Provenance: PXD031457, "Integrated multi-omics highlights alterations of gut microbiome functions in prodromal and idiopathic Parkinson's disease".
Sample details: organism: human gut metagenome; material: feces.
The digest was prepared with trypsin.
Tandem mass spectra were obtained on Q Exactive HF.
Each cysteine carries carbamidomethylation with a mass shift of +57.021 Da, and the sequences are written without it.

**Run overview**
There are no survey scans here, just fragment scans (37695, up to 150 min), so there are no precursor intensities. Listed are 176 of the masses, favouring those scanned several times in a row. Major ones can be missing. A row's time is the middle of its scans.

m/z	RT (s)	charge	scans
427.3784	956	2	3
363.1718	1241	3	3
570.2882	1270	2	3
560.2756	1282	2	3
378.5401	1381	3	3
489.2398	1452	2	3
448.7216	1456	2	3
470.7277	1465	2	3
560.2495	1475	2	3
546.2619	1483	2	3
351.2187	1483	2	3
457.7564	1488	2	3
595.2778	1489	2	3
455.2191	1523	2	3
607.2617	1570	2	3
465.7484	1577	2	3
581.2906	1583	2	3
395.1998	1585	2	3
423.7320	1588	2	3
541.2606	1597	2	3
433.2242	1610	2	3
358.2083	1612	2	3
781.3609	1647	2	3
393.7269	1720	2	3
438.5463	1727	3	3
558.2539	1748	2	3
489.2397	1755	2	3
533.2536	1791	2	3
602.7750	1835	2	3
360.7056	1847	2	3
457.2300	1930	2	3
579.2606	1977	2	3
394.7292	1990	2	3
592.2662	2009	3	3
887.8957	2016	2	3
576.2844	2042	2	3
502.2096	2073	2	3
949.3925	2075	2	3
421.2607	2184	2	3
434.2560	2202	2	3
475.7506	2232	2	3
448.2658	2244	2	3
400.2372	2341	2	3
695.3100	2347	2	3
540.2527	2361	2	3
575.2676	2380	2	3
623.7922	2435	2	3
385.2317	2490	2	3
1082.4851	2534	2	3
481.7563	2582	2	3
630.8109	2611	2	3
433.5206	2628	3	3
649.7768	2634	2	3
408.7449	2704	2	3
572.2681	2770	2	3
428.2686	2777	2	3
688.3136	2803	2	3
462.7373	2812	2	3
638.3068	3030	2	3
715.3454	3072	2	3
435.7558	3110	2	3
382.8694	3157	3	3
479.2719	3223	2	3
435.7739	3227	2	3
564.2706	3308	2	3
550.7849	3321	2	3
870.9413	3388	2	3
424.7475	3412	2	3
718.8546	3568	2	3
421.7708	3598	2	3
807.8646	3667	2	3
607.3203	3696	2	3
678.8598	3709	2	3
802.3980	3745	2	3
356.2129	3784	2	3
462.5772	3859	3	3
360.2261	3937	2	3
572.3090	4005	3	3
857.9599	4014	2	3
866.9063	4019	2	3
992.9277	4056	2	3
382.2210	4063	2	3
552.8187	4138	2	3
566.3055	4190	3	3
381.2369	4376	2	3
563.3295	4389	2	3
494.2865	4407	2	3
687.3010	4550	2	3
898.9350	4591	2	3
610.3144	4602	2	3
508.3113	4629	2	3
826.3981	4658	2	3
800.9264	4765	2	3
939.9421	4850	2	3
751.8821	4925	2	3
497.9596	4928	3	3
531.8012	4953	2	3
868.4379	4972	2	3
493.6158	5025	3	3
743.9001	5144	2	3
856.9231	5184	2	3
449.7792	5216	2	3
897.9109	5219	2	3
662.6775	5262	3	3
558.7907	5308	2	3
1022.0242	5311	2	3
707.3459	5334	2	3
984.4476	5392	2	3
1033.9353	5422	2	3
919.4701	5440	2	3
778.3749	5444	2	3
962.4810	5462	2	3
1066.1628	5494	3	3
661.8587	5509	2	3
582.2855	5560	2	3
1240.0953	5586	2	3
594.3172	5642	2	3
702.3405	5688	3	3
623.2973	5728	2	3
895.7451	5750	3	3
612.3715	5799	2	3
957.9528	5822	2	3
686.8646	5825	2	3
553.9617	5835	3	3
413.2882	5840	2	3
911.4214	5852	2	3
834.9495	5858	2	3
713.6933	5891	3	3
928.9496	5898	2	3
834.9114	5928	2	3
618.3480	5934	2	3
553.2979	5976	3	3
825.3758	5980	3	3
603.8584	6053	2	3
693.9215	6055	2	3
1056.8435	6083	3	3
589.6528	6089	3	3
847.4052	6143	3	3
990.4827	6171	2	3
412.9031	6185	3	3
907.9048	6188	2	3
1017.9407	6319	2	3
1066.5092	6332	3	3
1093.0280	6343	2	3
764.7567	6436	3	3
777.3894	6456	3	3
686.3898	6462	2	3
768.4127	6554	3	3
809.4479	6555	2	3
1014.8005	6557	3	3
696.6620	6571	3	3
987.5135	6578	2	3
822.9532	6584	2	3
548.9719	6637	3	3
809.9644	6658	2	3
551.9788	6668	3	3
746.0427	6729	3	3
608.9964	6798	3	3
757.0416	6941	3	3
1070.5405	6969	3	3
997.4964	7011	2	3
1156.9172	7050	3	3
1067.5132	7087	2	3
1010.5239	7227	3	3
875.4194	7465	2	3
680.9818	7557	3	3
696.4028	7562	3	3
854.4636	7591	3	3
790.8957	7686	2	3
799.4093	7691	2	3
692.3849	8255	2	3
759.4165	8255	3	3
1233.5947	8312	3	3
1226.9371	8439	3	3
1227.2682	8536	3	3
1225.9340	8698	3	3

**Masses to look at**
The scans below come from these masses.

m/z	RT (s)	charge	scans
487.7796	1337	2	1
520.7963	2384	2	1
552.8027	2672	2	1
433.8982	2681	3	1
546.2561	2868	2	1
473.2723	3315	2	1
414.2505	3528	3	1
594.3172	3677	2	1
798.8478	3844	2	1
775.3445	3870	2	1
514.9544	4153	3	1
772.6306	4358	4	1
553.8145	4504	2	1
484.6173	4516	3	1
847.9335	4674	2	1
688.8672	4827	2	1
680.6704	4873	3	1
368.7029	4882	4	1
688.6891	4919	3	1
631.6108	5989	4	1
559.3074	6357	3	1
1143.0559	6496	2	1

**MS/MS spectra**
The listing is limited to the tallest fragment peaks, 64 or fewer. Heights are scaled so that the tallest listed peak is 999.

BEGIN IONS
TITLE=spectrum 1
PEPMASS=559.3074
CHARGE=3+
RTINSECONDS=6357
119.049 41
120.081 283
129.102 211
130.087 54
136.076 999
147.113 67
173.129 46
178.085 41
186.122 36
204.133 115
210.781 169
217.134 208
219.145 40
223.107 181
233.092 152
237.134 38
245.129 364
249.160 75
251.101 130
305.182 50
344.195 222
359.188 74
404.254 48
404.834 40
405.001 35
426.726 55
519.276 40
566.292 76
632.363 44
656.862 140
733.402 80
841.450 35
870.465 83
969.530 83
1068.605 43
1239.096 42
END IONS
Leading candidate: YSLPFVVHTLDVTGK
How sure: 99%
Assignments:
120.081,Imm-F
129.102,y1-H2O
130.087,y1-NH3
136.076,Imm-Y
147.113,y1
186.122,y2-H2O
204.133,y2
217.134,int PF-CO
223.107,a2
233.092,b2-H2O
237.134,int VH
245.129,int PF
251.101,b2
305.182,y3
344.195,int PFV
404.254,y4
426.726,y8-H2O^2
519.276,y5
632.363,y6
656.862,y12^2
733.402,y7
870.465,y8
969.530,y9
1068.605,y10

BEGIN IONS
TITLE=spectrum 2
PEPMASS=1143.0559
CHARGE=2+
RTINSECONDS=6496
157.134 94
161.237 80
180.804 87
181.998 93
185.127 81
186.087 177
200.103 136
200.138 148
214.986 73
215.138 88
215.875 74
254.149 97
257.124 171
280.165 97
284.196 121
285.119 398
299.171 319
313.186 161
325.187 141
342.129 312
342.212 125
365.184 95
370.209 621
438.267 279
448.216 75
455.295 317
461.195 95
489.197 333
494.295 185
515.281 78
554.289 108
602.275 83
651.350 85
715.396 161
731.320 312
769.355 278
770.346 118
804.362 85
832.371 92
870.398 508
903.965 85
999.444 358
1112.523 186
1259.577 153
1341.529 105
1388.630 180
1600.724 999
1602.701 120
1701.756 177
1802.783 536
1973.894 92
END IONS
Leading candidate: no reliable match

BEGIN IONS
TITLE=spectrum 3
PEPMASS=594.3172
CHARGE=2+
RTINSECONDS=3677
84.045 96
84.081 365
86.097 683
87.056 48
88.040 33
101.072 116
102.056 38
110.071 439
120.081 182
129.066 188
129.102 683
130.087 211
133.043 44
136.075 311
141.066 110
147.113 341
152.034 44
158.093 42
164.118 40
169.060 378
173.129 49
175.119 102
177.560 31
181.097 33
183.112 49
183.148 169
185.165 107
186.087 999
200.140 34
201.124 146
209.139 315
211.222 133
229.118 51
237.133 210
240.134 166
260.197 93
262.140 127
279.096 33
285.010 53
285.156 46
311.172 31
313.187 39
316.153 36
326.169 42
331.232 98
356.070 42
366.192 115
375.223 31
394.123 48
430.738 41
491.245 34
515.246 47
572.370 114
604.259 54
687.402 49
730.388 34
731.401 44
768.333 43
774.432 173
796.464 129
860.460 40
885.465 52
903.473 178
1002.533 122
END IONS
Leading candidate: GQVESDLQALK
How sure: 99%
Assignments:
84.045,Imm-E-H2O
84.081,Imm-K-NH3
86.097,Imm-L/I
88.040,Imm-D
101.072,Imm-Q
102.056,Imm-E
129.102,y1-H2O
130.087,y1-NH3
147.113,y1
158.093,a2
169.060,b2-NH3
186.087,b2
260.197,y2
285.156,b3
313.187,int LQA
331.232,y3
572.370,y5
687.402,y6
774.432,y7
885.465,y8-H2O
903.473,y8
1002.533,y9

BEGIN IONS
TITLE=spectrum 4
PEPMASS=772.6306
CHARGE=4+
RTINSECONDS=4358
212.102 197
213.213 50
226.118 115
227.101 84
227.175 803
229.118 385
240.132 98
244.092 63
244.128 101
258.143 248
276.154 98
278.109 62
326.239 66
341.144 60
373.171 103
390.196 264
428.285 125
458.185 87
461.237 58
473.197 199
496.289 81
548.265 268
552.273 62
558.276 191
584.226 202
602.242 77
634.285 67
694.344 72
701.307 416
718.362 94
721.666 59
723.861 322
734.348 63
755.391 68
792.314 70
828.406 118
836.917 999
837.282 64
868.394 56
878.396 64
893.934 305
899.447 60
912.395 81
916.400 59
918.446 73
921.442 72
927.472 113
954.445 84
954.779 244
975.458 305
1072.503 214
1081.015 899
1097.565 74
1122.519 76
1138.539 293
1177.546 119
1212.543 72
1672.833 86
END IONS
Leading candidate: LIVENDKDPNYNPELRPTTGSWSANEK
How sure: 99%
Assignments:
212.102,int PN
227.101,int PE
227.175,b2
229.118,int VE
244.092,int EN
244.128,int DK
258.143,y2-H2O
276.154,y2
326.239,b3
341.144,int NPE
373.171,y3-NH3
390.196,y3
458.185,int VEND
461.237,y4
473.197,int NDKD
496.289,int PELR
548.265,y5
558.276,y15^3
723.861,y13^2
734.348,y6
828.406,y15-NH3^2
836.917,y15^2
878.396,y8
893.934,y16^2
927.472,b8
954.445,y25^3
954.779,y25^3 iso1
975.458,y17^2
1072.503,y19-NH3^2
1081.015,y19^2
1138.539,y20^2
1177.546,y11
1672.833,y15

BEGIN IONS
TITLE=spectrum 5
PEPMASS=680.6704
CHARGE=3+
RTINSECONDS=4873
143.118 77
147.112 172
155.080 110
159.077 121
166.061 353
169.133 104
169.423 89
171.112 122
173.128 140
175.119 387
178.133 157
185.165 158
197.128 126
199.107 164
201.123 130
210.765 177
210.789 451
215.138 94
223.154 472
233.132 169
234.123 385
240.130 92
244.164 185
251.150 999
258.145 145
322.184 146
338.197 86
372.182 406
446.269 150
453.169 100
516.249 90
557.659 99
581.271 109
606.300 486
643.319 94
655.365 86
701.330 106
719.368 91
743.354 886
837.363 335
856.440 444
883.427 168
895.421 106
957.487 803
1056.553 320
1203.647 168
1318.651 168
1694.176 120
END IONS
Leading candidate: LHAEDGVDFVTLHCGITR
How sure: 99%
Assignments:
143.118,int GI-CO
171.112,int GI
173.128,int VT-CO
175.119,y1
197.128,int TL-H2O
201.123,int VT
215.138,int TL
223.154,a2
251.150,b2
322.184,b3
372.182,y6^2
446.269,y4
453.169,int HAED
606.300,y5
743.354,y6
837.363,b8
856.440,y7
895.421,y16^2
957.487,y8
1056.553,y9
1318.651,y11

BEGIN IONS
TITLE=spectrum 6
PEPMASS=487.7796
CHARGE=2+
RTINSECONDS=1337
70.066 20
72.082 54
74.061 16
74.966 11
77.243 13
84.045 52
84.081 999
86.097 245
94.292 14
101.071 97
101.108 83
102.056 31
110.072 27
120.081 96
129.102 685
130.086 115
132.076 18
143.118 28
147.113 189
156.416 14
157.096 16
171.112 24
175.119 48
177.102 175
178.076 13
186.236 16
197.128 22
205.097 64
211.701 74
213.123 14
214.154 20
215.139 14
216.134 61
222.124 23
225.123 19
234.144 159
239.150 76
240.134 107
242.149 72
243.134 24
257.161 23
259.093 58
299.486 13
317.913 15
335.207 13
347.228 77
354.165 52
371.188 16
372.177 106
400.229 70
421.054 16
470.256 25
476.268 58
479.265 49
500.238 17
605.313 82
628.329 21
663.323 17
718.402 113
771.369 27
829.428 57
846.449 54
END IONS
Leading candidate: KQIEELSK
How sure: 99%
Assignments:
84.045,Imm-E-H2O
84.081,Imm-K-NH3
86.097,Imm-L/I
101.071,Imm-Q
101.108,a1
102.056,Imm-E
129.102,y1-H2O
130.086,y1-NH3
147.113,y1
216.134,y2-H2O
234.144,y2
239.150,b2-H2O
240.134,b2-NH3
257.161,b2
347.228,y3
354.165,int IEE-H2O
372.177,int IEE
476.268,y4
479.265,precursor-NH3^2
605.313,y5
628.329,b5
718.402,y6
829.428,y7-NH3
846.449,y7

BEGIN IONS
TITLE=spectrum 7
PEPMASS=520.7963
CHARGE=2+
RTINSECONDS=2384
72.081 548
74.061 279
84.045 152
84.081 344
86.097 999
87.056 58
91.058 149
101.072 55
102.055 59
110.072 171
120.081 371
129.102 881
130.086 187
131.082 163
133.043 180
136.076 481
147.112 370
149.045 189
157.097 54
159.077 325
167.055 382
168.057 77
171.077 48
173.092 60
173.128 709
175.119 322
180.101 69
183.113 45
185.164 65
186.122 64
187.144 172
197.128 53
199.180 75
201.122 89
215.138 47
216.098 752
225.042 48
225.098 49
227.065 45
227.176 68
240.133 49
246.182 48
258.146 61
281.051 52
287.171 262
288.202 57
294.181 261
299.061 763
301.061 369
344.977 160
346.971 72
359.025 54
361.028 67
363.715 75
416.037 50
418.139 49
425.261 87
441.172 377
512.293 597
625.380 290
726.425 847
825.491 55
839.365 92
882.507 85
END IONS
Leading candidate: TGGVTISHLR
How sure: 99%
Assignments:
72.081,Imm-V
74.061,a1
86.097,Imm-L/I
110.072,Imm-H
131.082,a2
159.077,b2
175.119,y1
216.098,b3
240.133,int GVT-H2O
258.146,int GVT
288.202,y2
363.715,y6^2
425.261,y3
512.293,y4
625.380,y5
726.425,y6
825.491,y7
882.507,y8

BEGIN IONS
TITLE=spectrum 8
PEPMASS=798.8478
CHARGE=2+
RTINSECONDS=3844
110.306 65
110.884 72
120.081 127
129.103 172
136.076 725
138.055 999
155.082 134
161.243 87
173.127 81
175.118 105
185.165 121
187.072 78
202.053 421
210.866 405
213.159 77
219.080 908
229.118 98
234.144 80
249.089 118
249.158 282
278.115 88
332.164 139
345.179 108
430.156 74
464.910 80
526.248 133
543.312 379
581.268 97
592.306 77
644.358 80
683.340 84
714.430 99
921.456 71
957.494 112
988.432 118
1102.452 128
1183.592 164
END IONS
Leading candidate: AM(+15.99)IYNGEEFYESK
How sure: 99%
Assignments:
120.081,Imm-F
129.103,y1-H2O
136.076,Imm-Y
155.082,b2-CH4SO
219.080,b2
234.144,y2
332.164,b3
345.179,y3-H2O
430.156,int NGEE
526.248,y4
988.432,y8
1102.452,y9

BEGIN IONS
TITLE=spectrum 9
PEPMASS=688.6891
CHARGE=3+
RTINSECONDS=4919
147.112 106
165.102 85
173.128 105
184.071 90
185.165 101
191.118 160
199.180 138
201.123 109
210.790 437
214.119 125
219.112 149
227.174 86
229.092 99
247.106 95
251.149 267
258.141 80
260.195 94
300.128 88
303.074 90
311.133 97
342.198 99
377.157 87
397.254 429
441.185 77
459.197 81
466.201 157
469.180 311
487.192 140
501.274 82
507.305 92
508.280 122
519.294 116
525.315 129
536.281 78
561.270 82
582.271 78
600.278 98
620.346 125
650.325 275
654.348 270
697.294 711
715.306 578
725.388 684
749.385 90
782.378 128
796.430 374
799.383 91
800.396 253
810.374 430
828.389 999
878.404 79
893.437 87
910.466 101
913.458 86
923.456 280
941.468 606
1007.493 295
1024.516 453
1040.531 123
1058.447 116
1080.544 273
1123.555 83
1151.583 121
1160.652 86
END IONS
Leading candidate: EYGHIDILVNNAAEQHLK
How sure: 99%
Assignments:
147.112,y1
199.180,int IL-CO
214.119,int VN
227.174,int IL
229.092,int NN
251.149,int HI
260.195,y2
300.128,int NNA
397.254,y3
459.197,a4
466.201,int AEQH
469.180,b4-H2O
487.192,b4
507.305,y4-H2O
508.280,y4-NH3
525.315,y4
582.271,b5-H2O
600.278,b5
654.348,y5
697.294,b6-H2O
715.306,b6
725.388,y6
796.430,y7
800.396,a7
810.374,b7-H2O
828.389,b7
893.437,y8-NH3
910.466,y8
923.456,b8-H2O
941.468,b8
1007.493,y9-NH3
1024.516,y9
1040.531,b9

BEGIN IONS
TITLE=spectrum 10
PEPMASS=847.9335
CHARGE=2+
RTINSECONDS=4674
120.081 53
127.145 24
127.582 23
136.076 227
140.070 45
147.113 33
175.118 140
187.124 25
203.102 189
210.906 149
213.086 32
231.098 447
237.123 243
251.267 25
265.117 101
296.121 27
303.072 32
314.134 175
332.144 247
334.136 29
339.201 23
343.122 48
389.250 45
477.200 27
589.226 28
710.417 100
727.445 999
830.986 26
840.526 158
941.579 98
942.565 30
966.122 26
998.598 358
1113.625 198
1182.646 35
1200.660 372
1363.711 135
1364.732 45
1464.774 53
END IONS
Leading candidate: TETYSDGTIPLQTLR
How sure: 99%
Assignments:
136.076,Imm-Y
175.118,y1
203.102,a2
213.086,b2-H2O
231.098,b2
237.123,int TY-CO
265.117,int TY
314.134,b3-H2O
332.144,b3
339.201,int PLQ
389.250,y3
477.200,b4-H2O
710.417,y6-NH3
727.445,y6
840.526,y7
941.579,y8
998.598,y9
1113.625,y10
1182.646,y11-H2O
1200.660,y11
1363.711,y12
1464.774,y13

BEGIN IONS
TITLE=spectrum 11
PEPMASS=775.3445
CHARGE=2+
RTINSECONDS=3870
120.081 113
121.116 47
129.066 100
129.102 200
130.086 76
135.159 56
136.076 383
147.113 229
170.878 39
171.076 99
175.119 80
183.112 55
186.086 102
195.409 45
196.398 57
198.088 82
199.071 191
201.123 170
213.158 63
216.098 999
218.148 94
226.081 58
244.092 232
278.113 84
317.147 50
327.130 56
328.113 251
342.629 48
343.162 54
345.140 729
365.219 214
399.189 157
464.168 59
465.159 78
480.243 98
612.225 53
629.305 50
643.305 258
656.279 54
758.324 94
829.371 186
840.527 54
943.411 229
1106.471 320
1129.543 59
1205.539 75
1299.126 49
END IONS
Leading candidate: TNEVYNADYDFAK
How sure: 99%
Assignments:
120.081,Imm-F
129.102,y1-H2O
130.086,y1-NH3
136.076,Imm-Y
147.113,y1
186.086,int NA
198.088,b2-H2O
199.071,b2-NH3
201.123,y2-NH3
216.098,b2
218.148,y2
226.081,int NE-H2O
244.092,int NE
278.113,int YN
317.147,a3
327.130,b3-H2O
328.113,b3-NH3
343.162,int NEV
345.140,b3
365.219,y3
465.159,int ADYD
480.243,y4
643.305,y5
758.324,y6
829.371,y7
943.411,y8
1106.471,y9
1205.539,y10

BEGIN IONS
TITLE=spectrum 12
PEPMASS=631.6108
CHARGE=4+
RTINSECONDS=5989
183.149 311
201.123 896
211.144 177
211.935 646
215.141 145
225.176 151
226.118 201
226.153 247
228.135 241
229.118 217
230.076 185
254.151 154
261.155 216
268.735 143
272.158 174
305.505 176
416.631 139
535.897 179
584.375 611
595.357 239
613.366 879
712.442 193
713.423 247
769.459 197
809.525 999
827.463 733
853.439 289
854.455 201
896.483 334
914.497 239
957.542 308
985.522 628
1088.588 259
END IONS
Leading candidate: LREITVDSALNDATTLPKPILNK isolated at M+1
How sure: 90%
Assignments:
183.149,int LP-CO
201.123,int TV
211.144,int LP
215.141,int IT
226.153,int PK
228.135,int LN
230.076,int ND
261.155,y2
584.375,y5
595.357,b5-H2O
613.366,b5
712.442,b6
769.459,y14^2
809.525,y7
827.463,b7
896.483,b8-H2O
914.497,b8
957.542,a9
985.522,b9

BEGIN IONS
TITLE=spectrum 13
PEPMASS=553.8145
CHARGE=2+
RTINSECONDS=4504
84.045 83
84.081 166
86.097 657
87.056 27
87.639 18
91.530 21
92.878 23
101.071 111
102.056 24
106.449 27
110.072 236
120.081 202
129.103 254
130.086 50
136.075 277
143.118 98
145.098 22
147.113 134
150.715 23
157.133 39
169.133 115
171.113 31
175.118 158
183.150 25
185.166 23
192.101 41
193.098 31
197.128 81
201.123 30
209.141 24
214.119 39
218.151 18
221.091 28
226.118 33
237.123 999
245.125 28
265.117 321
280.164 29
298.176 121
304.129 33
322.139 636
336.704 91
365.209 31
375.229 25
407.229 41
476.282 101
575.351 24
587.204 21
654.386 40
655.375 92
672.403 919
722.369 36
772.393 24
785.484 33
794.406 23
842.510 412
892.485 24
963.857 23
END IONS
Leading candidate: TYGLPVTISR
How sure: 99%
Assignments:
86.097,Imm-L/I
136.075,Imm-Y
143.118,int GL-CO
169.133,int PV-CO
171.113,int GL
175.118,y1
193.098,int YG-CO
197.128,int PV
201.123,int VT
221.091,int YG
237.123,a2
245.125,y2-NH3
265.117,b2
280.164,int PVT-H2O
298.176,int PVT
304.129,b3-H2O
322.139,b3
336.704,y6^2
375.229,y3
476.282,y4
575.351,y5
654.386,y6-H2O
655.375,y6-NH3
672.403,y6
785.484,y7
842.510,y8

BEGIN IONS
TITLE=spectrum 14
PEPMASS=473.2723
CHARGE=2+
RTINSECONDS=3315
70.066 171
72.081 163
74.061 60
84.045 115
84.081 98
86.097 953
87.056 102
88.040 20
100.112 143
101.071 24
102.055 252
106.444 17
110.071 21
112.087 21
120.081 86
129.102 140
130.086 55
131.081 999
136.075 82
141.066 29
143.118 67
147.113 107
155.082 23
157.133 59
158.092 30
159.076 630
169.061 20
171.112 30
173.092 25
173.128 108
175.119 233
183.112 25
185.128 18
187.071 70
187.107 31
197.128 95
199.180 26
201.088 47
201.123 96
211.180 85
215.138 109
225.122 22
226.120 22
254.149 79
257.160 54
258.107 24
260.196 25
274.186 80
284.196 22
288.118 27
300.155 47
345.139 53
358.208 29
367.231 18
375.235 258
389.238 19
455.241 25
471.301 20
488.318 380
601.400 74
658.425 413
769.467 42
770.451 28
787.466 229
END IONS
Leading candidate: SAQ(+0.98)GILTVR
How sure: 99%
Assignments:
72.081,Imm-V
74.061,Imm-T
86.097,Imm-L/I
112.087,Imm-R-NH3
131.081,a2
141.066,b2-H2O
143.118,int GI-CO
158.092,y1-NH3
159.076,b2
171.112,int GI
173.092,int AQ(+0.98)-CO
173.128,int TV-CO
175.119,y1
183.112,int TV-H2O
187.071,int Q(+0.98)G
197.128,int LT-H2O
201.088,int AQ(+0.98)
201.123,int TV
215.138,int LT
257.160,y2-NH3
258.107,int AQ(+0.98)G
274.186,y2
284.196,int GIL
288.118,b3
300.155,int Q(+0.98)GI
345.139,b4
358.208,y3-NH3
375.235,y3
488.318,y4
601.400,y5
658.425,y6
787.466,y7

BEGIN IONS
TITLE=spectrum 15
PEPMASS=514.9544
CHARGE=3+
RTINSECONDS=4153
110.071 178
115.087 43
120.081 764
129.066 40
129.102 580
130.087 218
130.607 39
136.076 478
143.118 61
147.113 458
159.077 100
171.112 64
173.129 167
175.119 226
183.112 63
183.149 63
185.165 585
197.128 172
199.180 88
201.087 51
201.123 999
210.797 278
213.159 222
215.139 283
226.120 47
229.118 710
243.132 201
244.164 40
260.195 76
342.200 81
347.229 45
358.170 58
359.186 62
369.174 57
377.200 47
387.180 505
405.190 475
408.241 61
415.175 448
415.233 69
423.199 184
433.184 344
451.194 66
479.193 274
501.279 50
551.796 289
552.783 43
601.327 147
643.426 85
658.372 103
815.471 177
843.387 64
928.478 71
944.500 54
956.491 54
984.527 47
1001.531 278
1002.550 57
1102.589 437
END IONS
Leading candidate: VELVTGEGDRLNLK
How sure: 99%
Assignments:
129.102,y1-H2O
130.087,y1-NH3
147.113,y1
201.123,a2
229.118,b2
244.164,y4^2
260.195,y2
342.200,b3
408.241,y7^2
501.279,y9^2
551.796,y10^2
601.327,y11^2
643.426,y5
815.471,y7
944.500,y8
984.527,y9-NH3
1001.531,y9
1102.589,y10

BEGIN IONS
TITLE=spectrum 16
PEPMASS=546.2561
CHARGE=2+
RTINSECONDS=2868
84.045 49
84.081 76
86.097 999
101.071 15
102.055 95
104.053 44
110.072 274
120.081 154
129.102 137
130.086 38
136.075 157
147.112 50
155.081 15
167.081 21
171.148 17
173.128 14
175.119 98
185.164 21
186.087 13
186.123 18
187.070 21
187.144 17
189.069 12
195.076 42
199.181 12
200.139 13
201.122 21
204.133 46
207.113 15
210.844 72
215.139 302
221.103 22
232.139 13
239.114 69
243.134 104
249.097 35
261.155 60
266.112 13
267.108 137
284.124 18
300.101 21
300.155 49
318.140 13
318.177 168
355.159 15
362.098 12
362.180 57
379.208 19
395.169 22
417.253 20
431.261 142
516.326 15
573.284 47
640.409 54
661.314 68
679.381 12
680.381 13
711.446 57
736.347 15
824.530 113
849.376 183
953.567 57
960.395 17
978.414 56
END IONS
Leading candidate: IEGMDDLGGGK
How sure: 99%
Assignments:
84.045,Imm-E-H2O
84.081,Imm-K-NH3
86.097,Imm-L/I
102.055,Imm-E
104.053,Imm-M
129.102,y1-H2O
130.086,y1-NH3
147.112,y1
186.123,y2-H2O
187.070,int EG
189.069,int GM
204.133,y2
215.139,a2
243.134,b2
261.155,y3
300.155,b3
318.177,y4
362.098,int MDD
431.261,y5
661.314,y7
849.376,y9
978.414,y10

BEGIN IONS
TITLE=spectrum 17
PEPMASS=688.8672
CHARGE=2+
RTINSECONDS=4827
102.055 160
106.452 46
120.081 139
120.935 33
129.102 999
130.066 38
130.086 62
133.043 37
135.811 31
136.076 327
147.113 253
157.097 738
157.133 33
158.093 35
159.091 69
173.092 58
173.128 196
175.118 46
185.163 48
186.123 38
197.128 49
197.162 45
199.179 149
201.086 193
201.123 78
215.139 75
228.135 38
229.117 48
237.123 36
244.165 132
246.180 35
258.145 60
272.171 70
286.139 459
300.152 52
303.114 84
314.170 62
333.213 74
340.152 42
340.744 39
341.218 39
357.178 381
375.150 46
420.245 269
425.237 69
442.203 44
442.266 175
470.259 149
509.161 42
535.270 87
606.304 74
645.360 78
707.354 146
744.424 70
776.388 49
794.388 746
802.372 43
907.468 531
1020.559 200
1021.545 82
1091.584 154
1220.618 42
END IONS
Leading candidate: GVEALISTADSSVK
How sure: 99%
Assignments:
102.055,Imm-E
129.102,a2
130.086,y1-NH3
147.113,y1
157.097,b2
173.092,int TA
173.128,int IS-CO
201.086,int EA
201.123,int IS
229.117,int VE
246.180,y2
258.145,a3
286.139,b3
300.152,int VEA
314.170,int EAL
333.213,y3
357.178,b4
375.150,int STAD
420.245,y4
442.266,a5
470.259,b5
535.270,y5
606.304,y6
707.354,y7
794.388,y8
907.468,y9
1020.559,y10
1091.584,y11
1220.618,y12

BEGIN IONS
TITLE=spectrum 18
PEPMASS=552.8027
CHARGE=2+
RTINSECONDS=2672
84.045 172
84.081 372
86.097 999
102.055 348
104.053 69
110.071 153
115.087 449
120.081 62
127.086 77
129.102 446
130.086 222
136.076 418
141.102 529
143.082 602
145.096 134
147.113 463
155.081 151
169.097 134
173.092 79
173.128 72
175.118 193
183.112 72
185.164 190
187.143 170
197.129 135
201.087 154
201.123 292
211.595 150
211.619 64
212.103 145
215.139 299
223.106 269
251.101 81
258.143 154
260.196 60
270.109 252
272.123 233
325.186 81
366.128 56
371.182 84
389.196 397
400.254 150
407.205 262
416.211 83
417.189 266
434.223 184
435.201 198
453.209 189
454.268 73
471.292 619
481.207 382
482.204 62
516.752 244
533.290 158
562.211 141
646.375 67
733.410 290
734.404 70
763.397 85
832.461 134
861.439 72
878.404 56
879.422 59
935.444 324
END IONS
Leading candidate: AAEVSLVGTEK isolated at M+1
How sure: 99%
Assignments:
84.045,Imm-E-H2O
84.081,Imm-K-NH3
86.097,Imm-L/I
102.055,Imm-E
115.087,a2
129.102,y1-H2O
130.086,y1-NH3
143.082,b2
147.113,y1
258.143,y2-H2O
272.123,b3
416.211,y4-H2O
434.223,y4
533.290,y5
646.375,y6
733.410,y7
832.461,y8

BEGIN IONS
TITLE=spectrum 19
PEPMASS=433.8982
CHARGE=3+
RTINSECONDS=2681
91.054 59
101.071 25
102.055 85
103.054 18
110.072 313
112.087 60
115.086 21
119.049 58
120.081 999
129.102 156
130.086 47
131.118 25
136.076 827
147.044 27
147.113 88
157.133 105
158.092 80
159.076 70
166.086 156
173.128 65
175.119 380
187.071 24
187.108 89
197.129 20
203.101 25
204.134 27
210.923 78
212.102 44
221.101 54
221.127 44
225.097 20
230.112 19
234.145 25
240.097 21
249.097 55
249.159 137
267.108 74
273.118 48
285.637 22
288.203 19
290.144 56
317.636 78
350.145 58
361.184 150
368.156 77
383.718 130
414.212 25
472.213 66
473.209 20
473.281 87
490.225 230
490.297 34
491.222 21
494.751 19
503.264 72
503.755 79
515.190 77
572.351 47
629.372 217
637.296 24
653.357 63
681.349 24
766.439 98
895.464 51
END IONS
Leading candidate: YLQEHGVNALR
How sure: 99%
Assignments:
101.071,Imm-Q
102.055,Imm-E
110.072,Imm-H
112.087,Imm-R-NH3
136.076,Imm-Y
158.092,y1-NH3
175.119,y1
249.097,int EH-H2O
249.159,a2
267.108,int EH
288.203,y2
383.718,y7^2
414.212,b7^2
473.281,y4
503.264,y9-H2O^2
503.755,y9-NH3^2
572.351,y5
629.372,y6
766.439,y7
895.464,y8

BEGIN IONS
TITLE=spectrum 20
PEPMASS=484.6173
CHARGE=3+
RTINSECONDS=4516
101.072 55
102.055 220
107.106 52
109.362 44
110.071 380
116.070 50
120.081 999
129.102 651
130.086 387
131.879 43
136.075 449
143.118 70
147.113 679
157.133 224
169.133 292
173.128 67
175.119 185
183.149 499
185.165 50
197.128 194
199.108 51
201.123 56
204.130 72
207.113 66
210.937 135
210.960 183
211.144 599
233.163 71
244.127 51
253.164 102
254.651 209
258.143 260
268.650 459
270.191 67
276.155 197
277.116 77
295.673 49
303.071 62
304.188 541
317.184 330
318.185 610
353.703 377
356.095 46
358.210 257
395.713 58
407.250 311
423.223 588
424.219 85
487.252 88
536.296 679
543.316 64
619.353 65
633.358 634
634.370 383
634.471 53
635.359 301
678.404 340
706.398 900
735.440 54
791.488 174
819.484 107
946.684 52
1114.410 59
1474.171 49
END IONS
Leading candidate: IRHEVAIPIFEK
How sure: 99%
Assignments:
102.055,Imm-E
110.071,Imm-H
120.081,Imm-F
129.102,y1-H2O
130.086,y1-NH3
147.113,y1
183.149,int IP-CO
204.130,b3^2
211.144,int IP
253.164,b2-NH3
258.143,y2-H2O
268.650,b4^2
270.191,b2
276.155,y2
277.116,int FE
317.184,y5^2
318.185,b5^2
353.703,b6^2
358.210,int PIF
407.250,b3
423.223,y3
487.252,int PIFE
536.296,b4
633.358,y5
635.359,b5
678.404,a6
706.398,b6
791.488,a7
819.484,b7

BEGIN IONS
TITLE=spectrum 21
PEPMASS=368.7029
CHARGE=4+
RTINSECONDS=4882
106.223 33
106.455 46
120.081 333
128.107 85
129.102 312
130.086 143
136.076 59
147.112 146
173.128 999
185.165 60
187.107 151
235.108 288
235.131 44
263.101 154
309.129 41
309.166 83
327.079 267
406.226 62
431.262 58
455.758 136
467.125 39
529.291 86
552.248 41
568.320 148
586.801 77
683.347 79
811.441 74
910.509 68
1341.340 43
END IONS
Leading candidate: SIVDFVKDHGNIK
How sure: 98%
Assignments:
120.081,Imm-F
129.102,y1-H2O
130.086,y1-NH3
147.112,y1
173.128,a2
235.108,int DF-CO
263.101,int DF
309.129,int HGN
406.226,y7^2
431.262,y4
455.758,y8^2
529.291,y9^2
568.320,y5
586.801,y10^2
683.347,y6
811.441,y7
910.509,y8

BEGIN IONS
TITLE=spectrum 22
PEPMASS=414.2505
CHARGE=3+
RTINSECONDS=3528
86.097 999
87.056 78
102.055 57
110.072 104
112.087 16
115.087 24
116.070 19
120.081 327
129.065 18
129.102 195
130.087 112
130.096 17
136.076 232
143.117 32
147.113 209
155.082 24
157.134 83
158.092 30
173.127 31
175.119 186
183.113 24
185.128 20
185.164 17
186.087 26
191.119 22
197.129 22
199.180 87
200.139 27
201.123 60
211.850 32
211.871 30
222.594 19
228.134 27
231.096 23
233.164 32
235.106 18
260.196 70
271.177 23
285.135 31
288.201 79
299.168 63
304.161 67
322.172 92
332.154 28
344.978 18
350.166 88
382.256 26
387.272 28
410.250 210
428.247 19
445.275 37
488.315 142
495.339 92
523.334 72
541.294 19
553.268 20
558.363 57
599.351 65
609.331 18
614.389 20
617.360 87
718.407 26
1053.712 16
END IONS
Leading candidate: RPVGITETVLR
How sure: 99%
Assignments:
86.097,Imm-L/I
102.055,Imm-E
112.087,Imm-R-NH3
158.092,y1-NH3
173.127,int TV-CO
175.119,y1
183.113,int TV-H2O
197.129,int PV
201.123,int TV
231.096,int TE
271.177,y2-NH3
288.201,y2
382.256,a4
387.272,y3
410.250,b4
488.315,y4
495.339,a5
523.334,b5
599.351,y5-H2O
617.360,y5
718.407,y6

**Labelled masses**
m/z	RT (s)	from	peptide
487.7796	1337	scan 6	KQIEELSK
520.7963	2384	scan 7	TGGVTISHLR
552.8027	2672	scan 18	AAEVSLVGTEK isolated at M+1
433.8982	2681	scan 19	YLQEHGVNALR
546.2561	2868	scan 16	IEGMDDLGGGK
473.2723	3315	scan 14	SAQ(+0.98)GILTVR
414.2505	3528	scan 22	RPVGITETVLR
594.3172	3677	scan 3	GQVESDLQALK
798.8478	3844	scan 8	AM(+15.99)IYNGEEFYESK
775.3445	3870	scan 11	TNEVYNADYDFAK
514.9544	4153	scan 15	VELVTGEGDRLNLK
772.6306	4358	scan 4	LIVENDKDPNYNPELRPTTGSWSANEK
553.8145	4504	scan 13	TYGLPVTISR
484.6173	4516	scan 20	IRHEVAIPIFEK
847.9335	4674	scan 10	TETYSDGTIPLQTLR
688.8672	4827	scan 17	GVEALISTADSSVK
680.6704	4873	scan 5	LHAEDGVDFVTLHCGITR
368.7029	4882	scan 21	SIVDFVKDHGNIK
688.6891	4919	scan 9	EYGHIDILVNNAAEQHLK
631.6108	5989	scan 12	LREITVDSALNDATTLPKPILNK isolated at M+1
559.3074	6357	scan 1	YSLPFVVHTLDVTGK
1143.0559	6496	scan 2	unlabelled